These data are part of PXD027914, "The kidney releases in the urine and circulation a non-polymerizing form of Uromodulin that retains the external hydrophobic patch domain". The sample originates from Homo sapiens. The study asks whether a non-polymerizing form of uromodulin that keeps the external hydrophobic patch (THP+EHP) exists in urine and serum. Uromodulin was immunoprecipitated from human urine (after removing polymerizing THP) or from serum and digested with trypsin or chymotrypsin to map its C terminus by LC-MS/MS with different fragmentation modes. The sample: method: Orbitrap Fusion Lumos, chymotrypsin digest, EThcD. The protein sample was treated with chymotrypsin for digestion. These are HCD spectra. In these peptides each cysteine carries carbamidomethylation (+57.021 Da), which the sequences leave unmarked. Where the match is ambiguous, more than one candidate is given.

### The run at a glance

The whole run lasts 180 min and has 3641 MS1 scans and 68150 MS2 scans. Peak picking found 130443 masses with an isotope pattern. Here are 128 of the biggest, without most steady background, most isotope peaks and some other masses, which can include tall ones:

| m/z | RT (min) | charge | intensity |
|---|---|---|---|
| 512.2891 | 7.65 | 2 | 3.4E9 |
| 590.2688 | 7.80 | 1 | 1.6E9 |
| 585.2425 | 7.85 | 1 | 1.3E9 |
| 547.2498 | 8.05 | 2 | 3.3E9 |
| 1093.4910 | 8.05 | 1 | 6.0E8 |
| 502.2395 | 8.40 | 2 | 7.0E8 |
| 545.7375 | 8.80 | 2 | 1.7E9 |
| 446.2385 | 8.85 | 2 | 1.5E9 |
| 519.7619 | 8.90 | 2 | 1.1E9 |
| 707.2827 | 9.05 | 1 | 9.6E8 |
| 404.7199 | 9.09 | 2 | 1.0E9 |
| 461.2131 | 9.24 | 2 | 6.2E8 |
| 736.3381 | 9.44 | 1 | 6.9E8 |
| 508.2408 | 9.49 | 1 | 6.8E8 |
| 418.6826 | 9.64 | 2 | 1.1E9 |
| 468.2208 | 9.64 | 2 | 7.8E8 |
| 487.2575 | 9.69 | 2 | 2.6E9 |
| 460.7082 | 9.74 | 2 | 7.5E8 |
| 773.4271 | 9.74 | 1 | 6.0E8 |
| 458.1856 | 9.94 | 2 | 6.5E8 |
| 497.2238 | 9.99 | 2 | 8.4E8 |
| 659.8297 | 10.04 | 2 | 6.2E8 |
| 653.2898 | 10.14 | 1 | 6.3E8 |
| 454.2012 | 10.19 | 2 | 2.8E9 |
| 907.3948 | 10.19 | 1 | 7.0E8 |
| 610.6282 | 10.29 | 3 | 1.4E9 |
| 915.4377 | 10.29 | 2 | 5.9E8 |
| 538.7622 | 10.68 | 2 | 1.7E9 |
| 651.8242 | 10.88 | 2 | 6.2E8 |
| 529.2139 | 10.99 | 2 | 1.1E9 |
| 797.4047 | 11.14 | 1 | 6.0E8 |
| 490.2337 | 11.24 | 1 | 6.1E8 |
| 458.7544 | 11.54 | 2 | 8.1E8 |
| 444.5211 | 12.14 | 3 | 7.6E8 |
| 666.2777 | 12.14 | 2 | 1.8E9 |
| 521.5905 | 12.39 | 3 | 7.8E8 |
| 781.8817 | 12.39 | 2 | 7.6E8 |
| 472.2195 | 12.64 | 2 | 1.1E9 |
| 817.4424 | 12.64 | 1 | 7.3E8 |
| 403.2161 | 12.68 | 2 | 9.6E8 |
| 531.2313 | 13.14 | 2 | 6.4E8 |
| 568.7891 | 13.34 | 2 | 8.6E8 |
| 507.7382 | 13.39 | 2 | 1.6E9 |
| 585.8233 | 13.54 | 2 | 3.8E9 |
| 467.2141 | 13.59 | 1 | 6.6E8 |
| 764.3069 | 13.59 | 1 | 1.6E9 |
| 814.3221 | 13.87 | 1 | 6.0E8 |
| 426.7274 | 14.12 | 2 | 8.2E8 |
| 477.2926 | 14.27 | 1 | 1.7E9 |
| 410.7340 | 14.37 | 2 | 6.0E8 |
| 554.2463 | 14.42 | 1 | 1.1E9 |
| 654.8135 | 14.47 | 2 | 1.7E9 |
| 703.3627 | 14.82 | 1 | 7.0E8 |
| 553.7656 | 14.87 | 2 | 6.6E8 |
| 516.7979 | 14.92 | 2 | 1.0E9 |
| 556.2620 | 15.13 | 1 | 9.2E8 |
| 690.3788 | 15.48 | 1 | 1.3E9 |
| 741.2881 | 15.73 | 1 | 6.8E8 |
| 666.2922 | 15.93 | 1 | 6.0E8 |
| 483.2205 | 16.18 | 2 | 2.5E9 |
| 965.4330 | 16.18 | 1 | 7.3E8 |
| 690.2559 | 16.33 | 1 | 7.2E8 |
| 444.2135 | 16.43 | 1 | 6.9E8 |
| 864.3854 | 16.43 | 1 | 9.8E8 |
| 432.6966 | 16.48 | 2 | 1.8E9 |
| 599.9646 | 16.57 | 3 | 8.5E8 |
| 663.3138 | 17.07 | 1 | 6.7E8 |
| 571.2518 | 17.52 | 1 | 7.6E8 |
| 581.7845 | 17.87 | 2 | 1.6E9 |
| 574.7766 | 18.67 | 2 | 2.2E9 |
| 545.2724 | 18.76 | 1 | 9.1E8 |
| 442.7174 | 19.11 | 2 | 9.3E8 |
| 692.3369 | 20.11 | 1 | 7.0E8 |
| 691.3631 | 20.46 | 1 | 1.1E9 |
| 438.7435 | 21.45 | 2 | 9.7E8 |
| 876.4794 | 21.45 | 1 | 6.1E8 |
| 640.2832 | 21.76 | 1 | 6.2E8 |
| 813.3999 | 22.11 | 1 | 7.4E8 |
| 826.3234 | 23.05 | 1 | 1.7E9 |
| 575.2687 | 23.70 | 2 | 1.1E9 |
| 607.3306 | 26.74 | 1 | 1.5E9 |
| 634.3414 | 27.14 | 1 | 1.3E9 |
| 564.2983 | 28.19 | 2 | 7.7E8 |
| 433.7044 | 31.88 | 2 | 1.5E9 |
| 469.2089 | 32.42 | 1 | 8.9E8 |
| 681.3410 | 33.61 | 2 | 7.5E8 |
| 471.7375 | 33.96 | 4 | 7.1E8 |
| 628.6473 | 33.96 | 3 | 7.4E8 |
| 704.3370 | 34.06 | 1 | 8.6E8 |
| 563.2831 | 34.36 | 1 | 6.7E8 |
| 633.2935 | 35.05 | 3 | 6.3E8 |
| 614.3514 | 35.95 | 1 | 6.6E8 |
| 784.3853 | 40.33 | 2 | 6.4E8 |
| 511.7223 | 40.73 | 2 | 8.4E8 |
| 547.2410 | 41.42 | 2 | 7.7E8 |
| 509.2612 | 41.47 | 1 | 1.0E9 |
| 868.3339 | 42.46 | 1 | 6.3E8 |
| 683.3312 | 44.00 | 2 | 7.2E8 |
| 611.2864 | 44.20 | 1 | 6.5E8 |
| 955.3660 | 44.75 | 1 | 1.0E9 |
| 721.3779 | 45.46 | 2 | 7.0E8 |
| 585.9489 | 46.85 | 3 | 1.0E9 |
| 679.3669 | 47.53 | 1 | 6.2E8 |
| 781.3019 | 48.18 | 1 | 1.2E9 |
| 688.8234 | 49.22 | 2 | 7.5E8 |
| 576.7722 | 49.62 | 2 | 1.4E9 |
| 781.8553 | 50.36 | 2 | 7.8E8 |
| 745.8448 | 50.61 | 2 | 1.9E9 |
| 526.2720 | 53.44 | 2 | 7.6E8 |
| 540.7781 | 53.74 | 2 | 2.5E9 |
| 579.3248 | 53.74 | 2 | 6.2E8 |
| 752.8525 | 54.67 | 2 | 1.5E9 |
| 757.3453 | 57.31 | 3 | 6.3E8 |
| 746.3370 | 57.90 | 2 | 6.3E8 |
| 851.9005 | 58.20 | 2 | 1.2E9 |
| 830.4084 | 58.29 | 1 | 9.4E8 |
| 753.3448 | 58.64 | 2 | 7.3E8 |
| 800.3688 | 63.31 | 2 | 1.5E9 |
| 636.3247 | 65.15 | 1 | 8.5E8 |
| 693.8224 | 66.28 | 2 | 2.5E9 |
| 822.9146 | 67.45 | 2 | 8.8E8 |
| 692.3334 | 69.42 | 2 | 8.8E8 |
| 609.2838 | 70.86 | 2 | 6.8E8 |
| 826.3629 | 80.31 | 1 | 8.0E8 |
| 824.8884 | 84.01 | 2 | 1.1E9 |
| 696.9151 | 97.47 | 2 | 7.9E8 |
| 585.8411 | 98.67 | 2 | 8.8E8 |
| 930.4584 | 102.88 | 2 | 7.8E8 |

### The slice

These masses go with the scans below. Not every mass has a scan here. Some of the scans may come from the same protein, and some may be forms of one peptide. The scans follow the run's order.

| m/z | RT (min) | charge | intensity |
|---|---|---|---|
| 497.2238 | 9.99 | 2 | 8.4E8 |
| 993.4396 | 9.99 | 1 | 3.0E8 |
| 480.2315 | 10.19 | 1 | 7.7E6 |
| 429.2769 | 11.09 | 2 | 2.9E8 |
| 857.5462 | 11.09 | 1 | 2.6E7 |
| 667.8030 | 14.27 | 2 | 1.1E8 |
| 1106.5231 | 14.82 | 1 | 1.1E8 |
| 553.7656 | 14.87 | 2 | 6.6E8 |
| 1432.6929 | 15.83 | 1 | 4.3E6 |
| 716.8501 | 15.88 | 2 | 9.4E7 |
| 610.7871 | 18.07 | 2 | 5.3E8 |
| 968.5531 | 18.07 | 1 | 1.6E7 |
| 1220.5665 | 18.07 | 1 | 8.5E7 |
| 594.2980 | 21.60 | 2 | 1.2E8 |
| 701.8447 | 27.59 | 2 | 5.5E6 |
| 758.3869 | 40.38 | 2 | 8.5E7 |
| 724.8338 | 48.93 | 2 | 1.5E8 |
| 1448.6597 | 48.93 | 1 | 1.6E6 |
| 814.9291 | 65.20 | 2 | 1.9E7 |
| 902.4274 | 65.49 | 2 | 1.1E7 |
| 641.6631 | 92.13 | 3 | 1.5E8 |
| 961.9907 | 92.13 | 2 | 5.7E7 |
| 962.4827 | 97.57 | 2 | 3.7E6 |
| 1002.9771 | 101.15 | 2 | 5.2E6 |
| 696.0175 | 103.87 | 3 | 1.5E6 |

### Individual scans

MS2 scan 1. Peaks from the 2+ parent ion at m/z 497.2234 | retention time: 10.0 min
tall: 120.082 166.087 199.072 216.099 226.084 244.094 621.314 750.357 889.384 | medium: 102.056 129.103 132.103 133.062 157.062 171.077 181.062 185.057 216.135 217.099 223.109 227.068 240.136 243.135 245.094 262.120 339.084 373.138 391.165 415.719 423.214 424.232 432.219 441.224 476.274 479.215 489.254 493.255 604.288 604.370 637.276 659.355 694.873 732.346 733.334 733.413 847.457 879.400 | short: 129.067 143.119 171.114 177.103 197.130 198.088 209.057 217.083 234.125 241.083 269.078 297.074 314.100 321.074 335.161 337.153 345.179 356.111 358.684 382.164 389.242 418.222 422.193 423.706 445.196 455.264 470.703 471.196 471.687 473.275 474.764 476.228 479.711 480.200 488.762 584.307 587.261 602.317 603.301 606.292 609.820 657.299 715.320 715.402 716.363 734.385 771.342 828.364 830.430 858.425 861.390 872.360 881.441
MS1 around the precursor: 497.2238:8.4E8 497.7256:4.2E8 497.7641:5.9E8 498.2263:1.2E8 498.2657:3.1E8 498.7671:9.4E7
Fragment matches:
102.056  imm. E
120.082  imm. F
166.087  y1
216.099  a2
223.109  y2
226.084  b2-H2O
227.068  b2-NH3
244.094  b2
337.153  y3
356.111  b3-NH3
373.138  b3
476.228  y4-NH3
493.255  y4
604.288  y5-NH3
621.314  y5
657.299  b5
732.346  y6-H2O
733.334  y6-NH3
750.357  y6
771.342  b6
828.364  b7
861.390  y7-H2O
879.400  y7
Assignment: NEEQRNGF
Confidence in the match: 0.99
Also possible: none close
Likely interfering peptide: FNEKSKEL [z=2] - y1 132.103, b2 262.120, y3 389.242, b3 391.165, y4 476.274, y5 604.370, b5 606.292, y6 733.413, b6 734.385, y7 847.457

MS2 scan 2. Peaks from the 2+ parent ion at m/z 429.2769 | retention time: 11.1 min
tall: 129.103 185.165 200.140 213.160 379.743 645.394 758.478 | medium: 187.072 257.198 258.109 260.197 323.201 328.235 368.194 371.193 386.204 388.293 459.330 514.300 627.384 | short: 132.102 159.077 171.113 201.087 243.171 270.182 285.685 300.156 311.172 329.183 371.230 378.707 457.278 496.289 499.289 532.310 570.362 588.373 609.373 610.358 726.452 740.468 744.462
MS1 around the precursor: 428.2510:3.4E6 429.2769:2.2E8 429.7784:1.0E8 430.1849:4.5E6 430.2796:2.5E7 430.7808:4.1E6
Fragment matches:
132.102  y1
159.077  internal GE-CO
171.113  internal LG
185.165  a2
187.072  internal GE
200.140  internal AK
201.087  internal EA
213.160  b2
243.171  y2-NH3
257.198  internal KK
258.109  internal GEA
260.197  y2
270.182  b3
285.685  y5-H2O^2
300.156  internal LGE
311.172  internal EAK-H2O
323.201  y6^2
328.235  internal AKK
329.183  internal EAK
371.193  internal LGEA
371.230  y7-NH3^2
379.743  y7^2
386.204  internal GEAK
388.293  y3
457.278  internal EAKK
459.330  y4
570.362  y5-H2O
588.373  y5
627.384  y6-H2O
645.394  y6
726.452  b7
740.468  y7-H2O
758.478  y7
Assignment: VLGEAKKL
Confidence in the match: 0.99
Also possible: none close

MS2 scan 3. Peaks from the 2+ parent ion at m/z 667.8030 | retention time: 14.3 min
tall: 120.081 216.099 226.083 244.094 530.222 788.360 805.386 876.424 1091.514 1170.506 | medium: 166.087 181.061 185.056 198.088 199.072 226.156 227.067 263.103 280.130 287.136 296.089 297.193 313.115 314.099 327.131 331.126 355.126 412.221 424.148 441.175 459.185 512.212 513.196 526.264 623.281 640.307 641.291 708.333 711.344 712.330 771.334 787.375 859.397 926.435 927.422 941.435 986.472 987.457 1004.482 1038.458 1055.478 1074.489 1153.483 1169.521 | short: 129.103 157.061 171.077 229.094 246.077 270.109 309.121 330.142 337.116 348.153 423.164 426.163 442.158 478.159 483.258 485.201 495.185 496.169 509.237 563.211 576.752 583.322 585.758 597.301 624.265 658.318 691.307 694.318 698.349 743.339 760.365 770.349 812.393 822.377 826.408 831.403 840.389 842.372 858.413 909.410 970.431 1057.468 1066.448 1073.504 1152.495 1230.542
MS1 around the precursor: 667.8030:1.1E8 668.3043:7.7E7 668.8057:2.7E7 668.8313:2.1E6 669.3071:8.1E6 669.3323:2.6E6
Fragment matches:
120.081  imm. F
166.087  y1
216.099  a2
226.083  b2-H2O
226.156  internal PK
227.067  b2-NH3
229.094  internal NN
244.094  b2
263.103  y2-NH3
280.130  y2
287.136  internal SQA
297.193  internal APK
313.115  b3-H2O
314.099  b3-NH3
331.126  b3
412.221  internal PKAD
441.175  b4-H2O
442.158  b4-NH3
459.185  b4
512.212  b5-H2O
513.196  b5-NH3
526.264  internal PKADN
530.222  b5
563.211  y5-NH3
576.752  b11-NH3^2
640.307  internal PKADNN
691.307  y6-NH3
708.333  y6
787.375  y7-H2O
788.360  y7-NH3
805.386  y7
826.408  b8
858.413  y8-H2O
859.397  y8-NH3
876.424  y8
941.435  b9
986.472  y9-H2O
987.457  y9-NH3
1004.482  y9
1038.458  b10-NH3
1055.478  b10
1073.504  y10-H2O
1074.489  y10-NH3
1091.514  y10
1152.495  b11-NH3
1169.521  b11
Assignment: NESQAPKADNNF
Confidence in the match: 0.99
Also possible: none close

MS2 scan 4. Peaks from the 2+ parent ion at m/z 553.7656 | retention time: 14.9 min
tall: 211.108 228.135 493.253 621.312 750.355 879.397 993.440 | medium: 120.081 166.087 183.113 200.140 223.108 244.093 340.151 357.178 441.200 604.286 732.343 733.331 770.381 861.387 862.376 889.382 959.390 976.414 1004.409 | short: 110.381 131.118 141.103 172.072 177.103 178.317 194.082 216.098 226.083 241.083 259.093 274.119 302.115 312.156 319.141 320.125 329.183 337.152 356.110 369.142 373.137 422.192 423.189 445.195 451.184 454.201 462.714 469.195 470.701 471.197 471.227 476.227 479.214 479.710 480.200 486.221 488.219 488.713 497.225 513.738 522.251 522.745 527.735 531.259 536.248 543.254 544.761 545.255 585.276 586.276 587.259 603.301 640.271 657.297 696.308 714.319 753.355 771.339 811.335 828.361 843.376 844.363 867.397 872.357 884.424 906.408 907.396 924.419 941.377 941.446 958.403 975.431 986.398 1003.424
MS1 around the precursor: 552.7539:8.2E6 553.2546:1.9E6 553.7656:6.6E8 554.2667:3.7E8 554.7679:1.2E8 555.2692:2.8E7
Against scan 1, the neutral mass is about 113.08 Da heavier. Shared peaks include scan 1's y1, y2, y3, y4, y5, y6 and y7. Shifted by that mass: that scan's b2 to 357.178 (b3 here), b3 to 486.221 (b4 here), b5 to 770.381 (b6 here), b6 to 884.424 (b7 here), b7 to 941.446 (b8 here).
Fragment matches:
120.081  imm. F
166.087  y1
172.072  internal NG
200.140  a2
211.108  b2-NH3
216.098  internal NE-CO
223.108  y2
226.083  internal NE-H2O
228.135  b2
241.083  internal EE-H2O
244.093  internal NE
259.093  internal EE
319.141  y3-H2O
320.125  y3-NH3
329.183  a3
337.152  y3
340.151  b3-NH3
357.178  b3
373.137  internal NEE
462.714  b8-NH3^2
469.195  b4-NH3
471.227  b8^2
476.227  y4-NH3
486.221  b4
488.219  y8-H2O^2
488.713  y8-NH3^2
493.253  y4
497.225  y8^2
543.254  internal EEQR
544.761  prec-H2O^2
545.255  prec-NH3^2
604.286  y5-NH3
621.312  y5
732.343  y6-H2O
733.331  y6-NH3
750.355  y6
753.355  b6-NH3
770.381  b6
861.387  y7-H2O
862.376  y7-NH3
867.397  b7-NH3
879.397  y7
884.424  b7
924.419  b8-NH3
941.446  b8
975.431  y8-H2O
976.414  y8-NH3
993.440  y8
Assignment: LNEEQRNGF
Confidence in the match: 0.99
Also possible: none close

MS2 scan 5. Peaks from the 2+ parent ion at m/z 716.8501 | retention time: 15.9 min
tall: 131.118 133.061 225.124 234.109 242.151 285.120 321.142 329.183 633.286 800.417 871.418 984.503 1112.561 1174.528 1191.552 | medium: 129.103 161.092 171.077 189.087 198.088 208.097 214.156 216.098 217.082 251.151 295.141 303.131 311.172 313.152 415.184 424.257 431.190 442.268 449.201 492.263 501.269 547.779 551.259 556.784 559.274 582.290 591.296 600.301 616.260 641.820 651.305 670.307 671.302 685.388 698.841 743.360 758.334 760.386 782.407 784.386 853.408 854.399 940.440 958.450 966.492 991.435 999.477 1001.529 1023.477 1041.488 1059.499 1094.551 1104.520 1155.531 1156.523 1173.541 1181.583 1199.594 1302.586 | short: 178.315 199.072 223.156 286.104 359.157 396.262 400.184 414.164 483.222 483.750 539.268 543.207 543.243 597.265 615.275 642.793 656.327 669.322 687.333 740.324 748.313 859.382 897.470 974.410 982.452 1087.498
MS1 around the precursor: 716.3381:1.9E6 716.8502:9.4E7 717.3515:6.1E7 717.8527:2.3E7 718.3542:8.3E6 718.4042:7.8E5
Fragment matches:
133.061  y1
161.092  internal ST-CO
171.077  internal ST-H2O
189.087  internal ST
214.156  a2
216.098  y2-H2O
217.082  y2-NH3
225.124  b2-NH3
234.109  y2
242.151  b2
295.141  internal PSQ-H2O
303.131  y3-H2O
311.172  b3-H2O
313.152  internal PSQ
321.142  y3
329.183  b3
359.157  internal KDD
400.184  internal PSQS
424.257  b4-H2O
431.190  y4-H2O
442.268  b4
449.201  y4
483.750  b9-H2O^2
547.779  b10-H2O^2
556.784  b10^2
591.296  b11-H2O^2
600.301  b11^2
615.275  y6-H2O
616.260  y6-NH3
633.286  y6
641.820  b12-H2O^2
651.305  y12-H2O^2
685.388  b6
748.313  y7
782.407  b7-H2O
800.417  b7
897.470  b8
966.492  b9-H2O
974.410  y9-NH3
984.503  b9
991.435  y9
1087.498  y10-NH3
1094.551  b10-H2O
1104.520  y10
1112.561  b10
1173.541  y11-H2O
1174.528  y11-NH3
1181.583  b11-H2O
1191.552  y11
1199.594  b11
1302.586  y12-NH3
Assignment: IQSLKDDPSQSTN
Confidence in the match: 0.99
Also possible: none close

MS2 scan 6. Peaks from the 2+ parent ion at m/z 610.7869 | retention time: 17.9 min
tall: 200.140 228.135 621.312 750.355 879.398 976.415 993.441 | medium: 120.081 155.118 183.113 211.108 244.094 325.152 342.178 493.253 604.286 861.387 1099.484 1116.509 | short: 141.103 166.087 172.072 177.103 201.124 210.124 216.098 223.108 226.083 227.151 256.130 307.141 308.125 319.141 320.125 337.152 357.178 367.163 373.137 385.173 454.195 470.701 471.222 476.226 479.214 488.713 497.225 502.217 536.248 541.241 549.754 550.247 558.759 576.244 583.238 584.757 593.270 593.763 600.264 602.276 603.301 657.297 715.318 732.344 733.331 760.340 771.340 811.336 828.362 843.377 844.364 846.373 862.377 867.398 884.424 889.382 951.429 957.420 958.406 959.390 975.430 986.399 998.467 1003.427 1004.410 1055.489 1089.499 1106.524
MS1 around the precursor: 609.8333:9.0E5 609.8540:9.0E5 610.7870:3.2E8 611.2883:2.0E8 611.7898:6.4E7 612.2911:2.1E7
Compared with scan 4, this peptide measures about 114.04 Da heavier. The peaks in common include that scan's y2, y3, y4, y5, y6, y7, y8 and y8^2. Moved by the same mass: scan 4's b2 to 342.178 (b3 here), b3 to 471.222 (b4 here), b4 to 600.264 (b5 here), b6 to 884.424 (b7 here), b7 to 998.467 (b8 here).
Fragment matches:
120.081  imm. F
166.087  y1
172.072  internal NG
200.140  a2
210.124  b2-H2O
211.108  b2-NH3
216.098  internal NE-CO
223.108  y2
226.083  internal NE-H2O
228.135  b2
244.094  internal NE
319.141  y3-H2O
320.125  y3-NH3
325.152  b3-NH3
337.152  y3
342.178  b3
357.178  internal LNE
373.137  internal NEE
454.195  b4-NH3
471.222  b4
476.226  y4-NH3
488.713  y8-NH3^2
493.253  y4
497.225  y8^2
583.238  b5-NH3
600.264  b5
602.276  prec-NH3^2
604.286  y5-NH3
621.312  y5
732.344  y6-H2O
733.331  y6-NH3
750.355  y6
861.387  y7-H2O
862.377  y7-NH3
867.398  b7-NH3
879.398  y7
884.424  b7
975.430  y8-H2O
976.415  y8-NH3
993.441  y8
998.467  b8
1055.489  b9
1089.499  y9-NH3
1106.524  y9
Assignment: NLNEEQRNGF
Confidence in the match: 0.99
Also possible: none close

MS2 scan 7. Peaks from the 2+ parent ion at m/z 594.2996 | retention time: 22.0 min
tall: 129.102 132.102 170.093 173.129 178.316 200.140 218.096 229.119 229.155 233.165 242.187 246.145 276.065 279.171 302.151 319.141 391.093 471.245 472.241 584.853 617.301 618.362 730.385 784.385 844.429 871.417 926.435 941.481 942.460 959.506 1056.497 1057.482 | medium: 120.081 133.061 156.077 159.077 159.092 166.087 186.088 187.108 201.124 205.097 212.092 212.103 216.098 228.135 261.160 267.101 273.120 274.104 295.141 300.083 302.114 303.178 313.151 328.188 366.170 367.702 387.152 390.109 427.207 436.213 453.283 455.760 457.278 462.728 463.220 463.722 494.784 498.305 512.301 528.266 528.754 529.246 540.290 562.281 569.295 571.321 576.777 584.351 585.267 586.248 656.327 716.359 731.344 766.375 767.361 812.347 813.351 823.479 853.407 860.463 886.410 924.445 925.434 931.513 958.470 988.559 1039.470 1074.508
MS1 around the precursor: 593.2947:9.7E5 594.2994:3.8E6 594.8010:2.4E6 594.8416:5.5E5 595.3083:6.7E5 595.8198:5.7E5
Fragment matches:
132.102  y1
228.135  y2-H2O
229.119  y2-NH3
242.187  b2
246.145  y2
273.120  internal SAN
295.141  internal PSQ-H2O
313.151  internal PSQ
427.207  b8-H2O^2
436.213  b8^2
462.728  b9-H2O^2
463.220  b9-NH3^2
472.241  b4
528.754  b10^2
529.246  y10-NH3^2
569.295  b5
585.267  internal PSQSAN
656.327  b6
716.359  y7
766.375  b7-H2O
767.361  b7-NH3
784.385  b7
853.407  b8-H2O
871.417  b8
924.445  b9-H2O
925.434  b9-NH3
942.460  b9
1039.470  b10-NH3
1056.497  b10
1057.482  y10-NH3
1074.508  y10
Assignment: LKDDPSQSANL
Confidence in the match: 0.99
Also possible: none close

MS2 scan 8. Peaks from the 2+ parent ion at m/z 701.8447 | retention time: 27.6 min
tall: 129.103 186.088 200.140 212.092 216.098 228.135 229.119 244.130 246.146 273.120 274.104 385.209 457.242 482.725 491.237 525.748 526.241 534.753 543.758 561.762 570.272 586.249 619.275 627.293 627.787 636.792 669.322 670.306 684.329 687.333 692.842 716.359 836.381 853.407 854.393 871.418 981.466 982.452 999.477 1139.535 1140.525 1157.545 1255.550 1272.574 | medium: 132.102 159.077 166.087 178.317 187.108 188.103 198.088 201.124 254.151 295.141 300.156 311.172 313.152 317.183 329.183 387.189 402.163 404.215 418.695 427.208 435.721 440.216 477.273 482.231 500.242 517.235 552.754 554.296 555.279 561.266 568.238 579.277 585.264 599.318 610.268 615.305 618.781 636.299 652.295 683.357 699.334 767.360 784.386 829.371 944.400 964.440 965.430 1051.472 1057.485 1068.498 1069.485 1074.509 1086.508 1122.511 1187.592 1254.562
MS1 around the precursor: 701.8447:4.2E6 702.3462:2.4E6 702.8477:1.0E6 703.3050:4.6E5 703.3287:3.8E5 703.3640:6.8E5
Relative to scan 7, the neutral mass is about 215.09 Da heavier. The peaks in common include that scan's y1, y2, y7 and y10. Shifted by that mass: scan 7's b4 to 687.333 (b6 here), b5 to 784.386 (b7 here), b6 to 871.418 (b8 here), b7 to 999.477 (b9 here), b8 to 1086.508 (b10 here).
Fragment matches:
132.102  y1
159.077  internal SA
186.088  internal AN
188.103  a2
198.088  b2-H2O
201.124  internal SL
216.098  b2
228.135  y2-H2O
229.119  y2-NH3
244.130  internal KD
246.146  y2
273.120  internal SAN
295.141  internal PSQ-H2O
300.156  y3-NH3
311.172  b3-H2O
313.152  internal PSQ
317.183  y3
329.183  b3
387.189  y4-NH3
404.215  y4
427.208  b8-H2O^2
491.237  b9-H2O^2
500.242  b9^2
534.753  b10-H2O^2
543.758  b10^2
554.296  b5-H2O
555.279  b5-NH3
570.272  b11-H2O^2
579.277  b11^2
585.264  internal PSQSAN
627.293  b12-H2O^2
627.787  b12-NH3^2
636.299  b12^2
669.322  b6-H2O
670.306  b6-NH3
687.333  b6
692.842  prec-H2O^2
699.334  y7-NH3
716.359  y7
767.360  b7-NH3
784.386  b7
853.407  b8-H2O
854.393  b8-NH3
871.418  b8
981.466  b9-H2O
982.452  b9-NH3
999.477  b9
1057.485  y10-NH3
1068.498  b10-H2O
1069.485  b10-NH3
1074.509  y10
1086.508  b10
1139.535  b11-H2O
1140.525  b11-NH3
1157.545  b11
1187.592  y11
1254.562  b12-NH3
Assignment: QSLKDDPSQSANL
Confidence in the match: 0.99
Also possible: none close

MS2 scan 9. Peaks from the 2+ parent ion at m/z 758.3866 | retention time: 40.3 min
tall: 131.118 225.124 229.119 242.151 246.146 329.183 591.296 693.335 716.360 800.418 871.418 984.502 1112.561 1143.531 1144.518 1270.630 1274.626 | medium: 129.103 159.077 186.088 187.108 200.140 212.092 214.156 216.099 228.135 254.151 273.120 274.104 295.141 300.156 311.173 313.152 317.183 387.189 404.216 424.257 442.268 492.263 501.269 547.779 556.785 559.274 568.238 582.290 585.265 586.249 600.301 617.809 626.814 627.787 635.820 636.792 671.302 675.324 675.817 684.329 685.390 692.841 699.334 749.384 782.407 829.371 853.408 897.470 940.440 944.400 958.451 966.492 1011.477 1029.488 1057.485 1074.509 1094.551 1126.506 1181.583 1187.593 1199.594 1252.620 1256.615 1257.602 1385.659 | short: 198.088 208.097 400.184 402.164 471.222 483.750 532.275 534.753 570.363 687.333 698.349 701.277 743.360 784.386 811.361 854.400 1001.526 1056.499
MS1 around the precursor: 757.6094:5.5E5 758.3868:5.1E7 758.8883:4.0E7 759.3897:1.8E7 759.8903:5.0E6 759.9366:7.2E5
Compared with scan 8, this peptide measures about 113.08 Da heavier. Recurring here: scan 8's y2, y3, y4, y7, y10 and y11. Moved by the same mass: that scan's b2 to 329.183 (b3 here), b3 to 442.268 (b4 here), b6 to 800.418 (b7 here), b7 to 897.470 (b8 here), b8 to 984.502 (b9 here).
Fragment matches:
159.077  internal SA
186.088  internal AN
198.088  internal QS-H2O
214.156  a2
216.099  internal QS
225.124  b2-NH3
228.135  y2-H2O
229.119  y2-NH3
242.151  b2
246.146  y2
273.120  internal SAN
295.141  internal PSQ-H2O
300.156  y3-NH3
311.173  b3-H2O
313.152  internal PSQ
317.183  y3
329.183  b3
387.189  y4-NH3
400.184  internal PSQS
404.216  y4
424.257  b4-H2O
442.268  b4
471.222  internal PSQSA
483.750  b9-H2O^2
532.275  y5
547.779  b10-H2O^2
556.785  b10^2
570.363  b5
585.265  internal PSQSAN
591.296  b11-H2O^2
600.301  b11^2
626.814  b12-H2O^2
635.820  b12^2
684.329  b13-NH3^2
685.390  b6
692.841  b13^2
693.335  y13-NH3^2
698.349  y7-H2O
699.334  y7-NH3
716.360  y7
749.384  prec-H2O^2
782.407  b7-H2O
800.418  b7
897.470  b8
966.492  b9-H2O
984.502  b9
1056.499  y10-H2O
1057.485  y10-NH3
1074.509  y10
1094.551  b10-H2O
1112.561  b10
1181.583  b11-H2O
1187.593  y11
1199.594  b11
1252.620  b12-H2O
1256.615  y12-H2O
1257.602  y12-NH3
1270.630  b12
1274.626  y12
1385.659  y13-NH3
Assignment: IQSLKDDPSQSANL
Confidence in the match: 0.99
Also possible: none close

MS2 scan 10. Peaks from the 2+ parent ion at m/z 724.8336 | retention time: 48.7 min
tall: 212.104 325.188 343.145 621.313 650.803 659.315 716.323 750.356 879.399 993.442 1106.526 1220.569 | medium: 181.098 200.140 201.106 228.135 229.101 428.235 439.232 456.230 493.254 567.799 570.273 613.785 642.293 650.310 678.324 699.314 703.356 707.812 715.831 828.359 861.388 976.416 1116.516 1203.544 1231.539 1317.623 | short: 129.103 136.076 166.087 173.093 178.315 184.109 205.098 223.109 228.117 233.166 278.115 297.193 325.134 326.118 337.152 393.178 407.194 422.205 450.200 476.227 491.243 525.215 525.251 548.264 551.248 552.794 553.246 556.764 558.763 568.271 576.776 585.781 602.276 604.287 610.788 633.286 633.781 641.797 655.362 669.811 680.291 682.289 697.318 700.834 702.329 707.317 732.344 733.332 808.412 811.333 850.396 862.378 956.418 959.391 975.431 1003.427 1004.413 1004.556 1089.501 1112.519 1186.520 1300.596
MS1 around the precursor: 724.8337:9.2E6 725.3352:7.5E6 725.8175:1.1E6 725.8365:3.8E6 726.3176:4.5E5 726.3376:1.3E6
Against scan 6, this peptide measures about 228.09 Da heavier. The peaks in common include that scan's y2, y3, y4, y5, y6, y7, y8 and y9. Moved by the same mass: scan 6's b2 to 456.230 (b4 here), b3 to 570.273 (b5 here), b4 to 699.314 (b6 here), b5 to 828.359 (b7 here), b7 to 1112.519 (b9 here).
Fragment matches:
166.087  y1
184.109  internal PN-CO
200.140  internal NL-CO
201.106  a2
205.098  y2-H2O
212.104  internal PN
223.109  y2
228.135  internal NL
229.101  b2
325.134  b3-H2O
325.188  internal PNL
326.118  b3-NH3
337.152  y3
343.145  b3
428.235  a4
439.232  internal PNLN
456.230  b4
476.227  y4-NH3
493.254  y4
553.246  b5-NH3
556.764  b9^2
568.271  internal PNLNE
570.273  b5
602.276  y10-NH3^2
604.287  y5-NH3
610.788  y10^2
613.785  b10^2
621.313  y5
633.286  b11-H2O^2
633.781  b11-NH3^2
642.293  b11^2
650.310  y11-H2O^2
650.803  y11-NH3^2
659.315  y11^2
682.289  b6-NH3
697.318  internal PNLNEE
699.314  b6
715.831  prec-H2O^2
716.323  prec-NH3^2
732.344  y6-H2O
733.332  y6-NH3
750.356  y6
811.333  b7-NH3
828.359  b7
861.388  y7-H2O
862.378  y7-NH3
879.399  y7
956.418  b8
975.431  y8-H2O
976.416  y8-NH3
993.442  y8
1089.501  y9-NH3
1106.526  y9
1112.519  b9
1203.544  y10-NH3
1220.569  y10
1300.596  y11-NH3
1317.623  y11
Assignment: MPNLNEEQRNGF
Confidence in the match: 0.99
Also possible: none close

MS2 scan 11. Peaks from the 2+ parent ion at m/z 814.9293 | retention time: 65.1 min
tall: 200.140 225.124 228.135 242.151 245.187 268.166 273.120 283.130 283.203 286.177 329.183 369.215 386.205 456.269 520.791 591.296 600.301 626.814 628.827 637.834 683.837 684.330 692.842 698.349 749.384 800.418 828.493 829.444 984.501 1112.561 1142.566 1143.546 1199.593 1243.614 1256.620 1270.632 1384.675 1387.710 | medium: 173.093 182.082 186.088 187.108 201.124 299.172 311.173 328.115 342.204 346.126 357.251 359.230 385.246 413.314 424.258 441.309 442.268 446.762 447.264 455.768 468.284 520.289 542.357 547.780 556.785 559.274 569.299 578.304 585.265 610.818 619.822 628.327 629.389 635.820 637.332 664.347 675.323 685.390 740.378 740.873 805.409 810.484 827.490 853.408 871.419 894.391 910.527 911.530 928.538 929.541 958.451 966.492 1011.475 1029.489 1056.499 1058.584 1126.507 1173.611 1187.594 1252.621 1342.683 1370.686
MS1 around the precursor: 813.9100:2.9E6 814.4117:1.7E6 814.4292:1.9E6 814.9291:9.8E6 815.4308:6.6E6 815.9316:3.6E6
Relative to scan 9, the neutral mass is about 113.09 Da heavier. Shared peaks include scan 9's b9, b10, b10^2, b11, b11^2, b12, b12^2 and b13^2. Moved by the same mass: that scan's y2 to 359.230 (y3 here), y7 to 829.444 (y8 here), y10 to 1187.594 (y11 here), y12 to 1387.710 (y13 here).
Fragment matches:
186.088  internal AN
200.140  internal NL-CO
201.124  internal SL
225.124  b2-NH3
228.135  internal NL
242.151  b2
245.187  y2
273.120  internal SAN
299.172  internal ANL
311.173  b3-H2O
328.115  internal DDP
329.183  b3
342.204  y3-NH3
359.230  y3
386.205  internal SANL
424.258  b4-H2O
442.268  b4
547.780  b10-H2O^2
556.785  b10^2
585.265  internal PSQSAN
591.296  b11-H2O^2
600.301  b11^2
626.814  b12-H2O^2
628.327  y6-NH3
635.820  b12^2
683.837  b13-H2O^2
684.330  b13-NH3^2
685.390  b6
692.842  b13^2
740.378  b14-H2O^2
740.873  b14-NH3^2
749.384  b14^2
800.418  b7
829.444  y8
966.492  b9-H2O
984.501  b9
1112.561  b10
1187.594  y11
1199.593  b11
1252.621  b12-H2O
1270.632  b12
1370.686  y13-NH3
1384.675  b13
1387.710  y13
Assignment: IQSLKDDPSQSANLL
Confidence in the match: 0.99
Also possible: none close

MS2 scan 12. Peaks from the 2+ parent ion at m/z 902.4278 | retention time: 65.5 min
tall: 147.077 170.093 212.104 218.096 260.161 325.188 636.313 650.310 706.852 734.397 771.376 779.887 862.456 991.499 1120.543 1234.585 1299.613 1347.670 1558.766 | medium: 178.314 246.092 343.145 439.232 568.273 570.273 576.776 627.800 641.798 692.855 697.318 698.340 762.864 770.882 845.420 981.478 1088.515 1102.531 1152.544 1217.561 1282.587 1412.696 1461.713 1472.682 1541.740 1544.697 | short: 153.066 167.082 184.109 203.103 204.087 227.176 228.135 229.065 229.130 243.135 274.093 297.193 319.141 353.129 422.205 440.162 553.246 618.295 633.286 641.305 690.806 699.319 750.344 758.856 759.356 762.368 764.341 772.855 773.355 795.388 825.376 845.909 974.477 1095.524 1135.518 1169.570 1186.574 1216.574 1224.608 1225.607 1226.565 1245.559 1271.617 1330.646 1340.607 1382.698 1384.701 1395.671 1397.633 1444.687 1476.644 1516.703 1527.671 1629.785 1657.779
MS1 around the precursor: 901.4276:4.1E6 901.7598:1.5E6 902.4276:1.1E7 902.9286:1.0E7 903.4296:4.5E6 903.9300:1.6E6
Fragment matches:
147.077  y1
184.109  internal PN-CO
212.104  internal PN
218.096  a2
228.135  internal NL
229.065  b2-NH3
243.135  y2-NH3
246.092  b2
260.161  y2
319.141  internal NGF
325.188  internal PNL
343.145  b3
439.232  internal PNLN
440.162  b4-NH3
553.246  b5-NH3
568.273  internal PNLNE
570.273  b5
690.806  b12-NH3^2
697.318  internal PNLNEE
699.319  b12^2
734.397  y6
764.341  b13-NH3^2
770.882  y13-H2O^2
771.376  y13-NH3^2
772.855  b13^2
773.355  b13^2 iso1
779.887  y13^2
862.456  y7
974.477  y8-NH3
991.499  y8
1102.531  y9-H2O
1120.543  y9
1216.574  y10-H2O
1217.561  y10-NH3
1226.565  b10
1234.585  y10
1330.646  y11-NH3
1340.607  b11
1347.670  y11
1397.633  b12
1444.687  y12-NH3
1461.713  y12
1516.703  a13
1527.671  b13-NH3
1541.740  y13-NH3
1544.697  b13
1558.766  y13
1629.785  a14
1657.779  b14
Assignment: NMPNLNEEQRNGFIQ
Confidence in the match: 0.99
Also possible: none close

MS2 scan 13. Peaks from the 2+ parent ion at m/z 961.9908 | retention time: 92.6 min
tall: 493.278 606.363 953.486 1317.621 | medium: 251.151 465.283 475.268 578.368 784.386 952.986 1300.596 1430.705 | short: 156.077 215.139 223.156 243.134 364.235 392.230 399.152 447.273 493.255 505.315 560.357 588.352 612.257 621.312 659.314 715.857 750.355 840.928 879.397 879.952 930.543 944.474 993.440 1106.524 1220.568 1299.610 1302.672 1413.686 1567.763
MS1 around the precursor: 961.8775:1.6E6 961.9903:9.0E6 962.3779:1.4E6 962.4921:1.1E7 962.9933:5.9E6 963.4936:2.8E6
Against scan 6, the neutral mass is about 702.41 Da heavier. The peaks in common include that scan's y4, y5, y6, y7, y8 and y9. Moved by the same mass: scan 6's b2 to 930.543 (b8 here), b5 to 1302.672 (b11 here).
Fragment matches:
215.139  a2
223.156  internal LH-CO
243.134  b2
251.151  internal LH
364.235  internal ILH
465.283  a4
475.268  b4-H2O
493.255  y4
493.278  b4
578.368  a5
588.352  b5-H2O
606.363  b5
621.312  y5
659.314  y11^2
750.355  y6
784.386  y13^2
840.928  y14^2
879.397  y7
930.543  b8
952.986  prec-H2O^2
953.486  prec-NH3^2
993.440  y8
1106.524  y9
1220.568  y10
1299.610  y11-H2O
1300.596  y11-NH3
1302.672  b11
1317.621  y11
1567.763  y13
Assignment: EILHLPNLNEEQRNGF
Confidence in the match: 0.99
Also possible: none close

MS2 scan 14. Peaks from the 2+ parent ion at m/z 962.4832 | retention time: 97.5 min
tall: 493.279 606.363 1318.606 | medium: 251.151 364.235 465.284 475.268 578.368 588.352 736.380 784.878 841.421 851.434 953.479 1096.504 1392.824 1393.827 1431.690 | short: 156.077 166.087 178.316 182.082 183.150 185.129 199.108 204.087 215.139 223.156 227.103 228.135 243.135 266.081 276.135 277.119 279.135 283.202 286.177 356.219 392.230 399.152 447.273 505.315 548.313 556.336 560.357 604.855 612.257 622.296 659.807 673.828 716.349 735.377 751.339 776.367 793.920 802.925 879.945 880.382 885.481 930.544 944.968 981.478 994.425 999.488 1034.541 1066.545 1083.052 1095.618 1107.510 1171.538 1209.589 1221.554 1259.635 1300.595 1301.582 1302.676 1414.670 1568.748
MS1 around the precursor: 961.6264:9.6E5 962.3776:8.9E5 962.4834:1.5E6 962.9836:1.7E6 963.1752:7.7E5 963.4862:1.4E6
Against scan 13, the neutral mass is about 0.98 Da heavier. Recurring here: that scan's b2, b4, b5, b8 and b11. Moved by the same mass: that scan's y5 to 622.296, y6 to 751.339, y7 to 880.382, y8 to 994.425, y9 to 1107.510.
Fragment matches:
166.087  y1
215.139  a2
223.156  internal LH-CO
228.135  internal NL
243.135  b2
251.151  internal LH
356.219  b3
364.235  internal ILH
465.284  a4
475.268  b4-H2O
493.279  b4
578.368  a5
588.352  b5-H2O
606.363  b5
622.296  y5
659.807  y11^2
716.349  y12^2
751.339  y6
776.367  y13-NH3^2
784.878  y13^2
793.920  b13^2
841.421  y14^2
851.434  b14^2
879.945  b15^2
880.382  y7
930.544  b8
953.479  prec-H2O^2
994.425  y8
1107.510  y9
1221.554  y10
1300.595  y11-H2O
1301.582  y11-NH3
1302.676  b11
1318.606  y11
1414.670  y12-NH3
1431.690  y12
1568.748  y13
Assignment: EILHLPNLNEEQRN(+0.98)GF
Confidence in the match: 0.99
Also possible: none close

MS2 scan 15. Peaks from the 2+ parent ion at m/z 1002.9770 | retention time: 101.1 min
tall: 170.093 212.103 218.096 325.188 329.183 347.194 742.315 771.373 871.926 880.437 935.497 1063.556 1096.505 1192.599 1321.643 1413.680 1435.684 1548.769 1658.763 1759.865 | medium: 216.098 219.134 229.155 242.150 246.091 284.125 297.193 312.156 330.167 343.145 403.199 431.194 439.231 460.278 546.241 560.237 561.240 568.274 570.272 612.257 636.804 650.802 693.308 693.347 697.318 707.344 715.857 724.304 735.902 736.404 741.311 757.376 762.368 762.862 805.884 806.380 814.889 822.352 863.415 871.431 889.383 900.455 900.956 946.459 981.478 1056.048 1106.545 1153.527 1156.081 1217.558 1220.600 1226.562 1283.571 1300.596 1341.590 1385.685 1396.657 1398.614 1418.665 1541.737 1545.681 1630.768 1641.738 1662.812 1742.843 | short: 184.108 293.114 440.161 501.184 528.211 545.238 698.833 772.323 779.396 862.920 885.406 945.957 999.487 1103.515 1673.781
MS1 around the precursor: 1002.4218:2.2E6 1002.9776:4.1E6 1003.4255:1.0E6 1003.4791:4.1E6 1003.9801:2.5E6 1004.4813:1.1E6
Relative to scan 12, the neutral mass is about 201.10 Da heavier. Recurring here: scan 12's b2, b3, b5 and b10. Shifted by that mass: scan 12's y6 to 935.497 (y8 here), y7 to 1063.556 (y9 here), y8 to 1192.599 (y10 here), y9 to 1321.643 (y11 here), y10 to 1435.684 (y12 here).
Fragment matches:
184.108  internal PN-CO
212.103  internal PN
216.098  internal QS
218.096  a2
219.134  y2
242.150  internal IQ
246.091  b2
325.188  internal PNL
329.183  y3-H2O
330.167  y3-NH3
343.145  b3
347.194  y3
439.231  internal PNLN
440.161  b4-NH3
460.278  y4
568.274  internal PNLNE
570.272  b5
697.318  internal PNLNEE
762.368  y7-NH3
779.396  y7
871.431  y15-H2O^2
871.926  y15-NH3^2
880.437  y15^2
885.406  b15-NH3^2
935.497  y8
945.957  y16^2
946.459  y16^2 iso1
1063.556  y9
1192.599  y10
1226.562  b10
1321.643  y11
1341.590  b11
1398.614  b12
1418.665  y12-NH3
1435.684  y12
1545.681  b13
1548.769  y13
1630.768  a14
1641.738  b14-NH3
1658.763  b14
1662.812  y14
1742.843  y15-NH3
1759.865  y15
Assignment: NMPNLNEEQRN(+0.98)GFIQSL
Confidence in the match: 0.99
Also possible: none close

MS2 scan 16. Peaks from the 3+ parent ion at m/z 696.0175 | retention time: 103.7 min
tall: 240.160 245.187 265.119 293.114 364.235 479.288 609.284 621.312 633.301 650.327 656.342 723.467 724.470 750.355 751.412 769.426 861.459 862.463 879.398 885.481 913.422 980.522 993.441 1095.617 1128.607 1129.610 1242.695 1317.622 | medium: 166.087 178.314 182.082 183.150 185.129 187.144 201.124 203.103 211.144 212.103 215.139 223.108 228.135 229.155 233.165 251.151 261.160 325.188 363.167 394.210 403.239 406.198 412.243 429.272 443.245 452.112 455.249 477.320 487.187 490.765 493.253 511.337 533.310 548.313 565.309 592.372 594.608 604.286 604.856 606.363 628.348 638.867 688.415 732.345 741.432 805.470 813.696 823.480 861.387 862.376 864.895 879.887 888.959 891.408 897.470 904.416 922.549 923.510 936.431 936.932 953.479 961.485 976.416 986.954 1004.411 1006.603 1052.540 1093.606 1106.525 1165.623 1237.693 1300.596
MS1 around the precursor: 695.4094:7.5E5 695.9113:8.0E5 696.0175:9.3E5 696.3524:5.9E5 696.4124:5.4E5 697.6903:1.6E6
Compared with scan 13, the neutral mass is about 163.06 Da heavier. Recurring here: that scan's y4, y5, y6, y7, y8, y9 and y11. Shifted by that mass: that scan's b2 to 406.198 (b3 here), b4 to 656.342 (b5 here), b5 to 769.426 (b6 here), b8 to 1093.606 (b9 here).
Fragment matches:
166.087  y1
223.108  y2
265.119  a2
293.114  b2
325.188  internal LPN
364.235  internal ILH
406.198  b3
477.320  internal ILHL
490.765  b8^2
493.253  y4
604.286  y5-NH3
621.312  y5
628.348  a5
656.342  b5
732.345  y6-H2O
741.432  a6
750.355  y6
751.412  b6-H2O
769.426  b6
861.387  y7-H2O
862.376  y7-NH3
879.398  y7
888.959  y15-NH3^2
897.470  y15^2
953.479  y16-NH3^2
976.416  y8-NH3
980.522  b8
993.441  y8
1093.606  b9
1106.525  y9
1300.596  y11-NH3
1317.622  y11
Assignment: YEILHLPNLNEEQRNGF
Confidence in the match: 0.99
Also possible: none close

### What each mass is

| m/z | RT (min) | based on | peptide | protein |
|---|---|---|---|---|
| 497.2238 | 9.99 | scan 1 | NEEQRNGF | spa of Staphylococcus aureus, a contaminant |
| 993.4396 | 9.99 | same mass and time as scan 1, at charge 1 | NEEQRNGF | spa of Staphylococcus aureus, a contaminant |
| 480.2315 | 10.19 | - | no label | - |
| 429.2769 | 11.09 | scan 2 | VLGEAKKL | spa of Staphylococcus aureus, a contaminant |
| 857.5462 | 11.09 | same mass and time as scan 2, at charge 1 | VLGEAKKL | spa of Staphylococcus aureus, a contaminant |
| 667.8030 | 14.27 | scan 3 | NESQAPKADNNF | spa of Staphylococcus aureus, a contaminant |
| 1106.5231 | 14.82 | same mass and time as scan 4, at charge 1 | LNEEQRNGF | spa of Staphylococcus aureus, a contaminant |
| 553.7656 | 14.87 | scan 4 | LNEEQRNGF | spa of Staphylococcus aureus, a contaminant |
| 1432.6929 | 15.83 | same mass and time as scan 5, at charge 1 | IQSLKDDPSQSTN | spa of Staphylococcus aureus, a contaminant |
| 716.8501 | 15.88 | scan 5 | IQSLKDDPSQSTN | spa of Staphylococcus aureus, a contaminant |
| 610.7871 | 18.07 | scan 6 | NLNEEQRNGF | spa of Staphylococcus aureus, a contaminant |
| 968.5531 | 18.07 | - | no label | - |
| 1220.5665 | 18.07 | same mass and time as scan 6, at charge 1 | NLNEEQRNGF | spa of Staphylococcus aureus, a contaminant |
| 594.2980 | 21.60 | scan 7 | LKDDPSQSANL | spa of Staphylococcus aureus, a contaminant |
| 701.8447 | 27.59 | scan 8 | QSLKDDPSQSANL | spa of Staphylococcus aureus, a contaminant |
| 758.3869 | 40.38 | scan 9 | IQSLKDDPSQSANL | spa of Staphylococcus aureus, a contaminant |
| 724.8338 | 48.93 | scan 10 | MPNLNEEQRNGF | spa of Staphylococcus aureus, a contaminant |
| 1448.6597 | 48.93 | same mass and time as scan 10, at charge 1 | MPNLNEEQRNGF | spa of Staphylococcus aureus, a contaminant |
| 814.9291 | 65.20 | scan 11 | IQSLKDDPSQSANLL | spa of Staphylococcus aureus, a contaminant |
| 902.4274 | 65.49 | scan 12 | NMPNLNEEQRNGFIQ | spa of Staphylococcus aureus, a contaminant |
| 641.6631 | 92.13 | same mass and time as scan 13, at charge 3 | EILHLPNLNEEQRNGF | spa of Staphylococcus aureus, a contaminant |
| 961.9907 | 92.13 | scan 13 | EILHLPNLNEEQRNGF | spa of Staphylococcus aureus, a contaminant |
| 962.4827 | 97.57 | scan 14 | EILHLPNLNEEQRN(+0.98)GF | spa of Staphylococcus aureus, a contaminant |
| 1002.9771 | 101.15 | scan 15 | NMPNLNEEQRN(+0.98)GFIQSL | spa of Staphylococcus aureus, a contaminant |
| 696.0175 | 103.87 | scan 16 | YEILHLPNLNEEQRNGF | spa of Staphylococcus aureus, a contaminant |

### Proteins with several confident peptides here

- Scans 1, 2, 3, 4, 5, 6, 7, 8, 9, 10, 11, 12, 13, 14, 15 and 16: 15 peptides of Immunoglobulin G-binding protein A (spa, P38507, Staphylococcus aureus), a common contaminant. These scans cover residues 113-158, 184-198 and 225-241 of its 508 residues.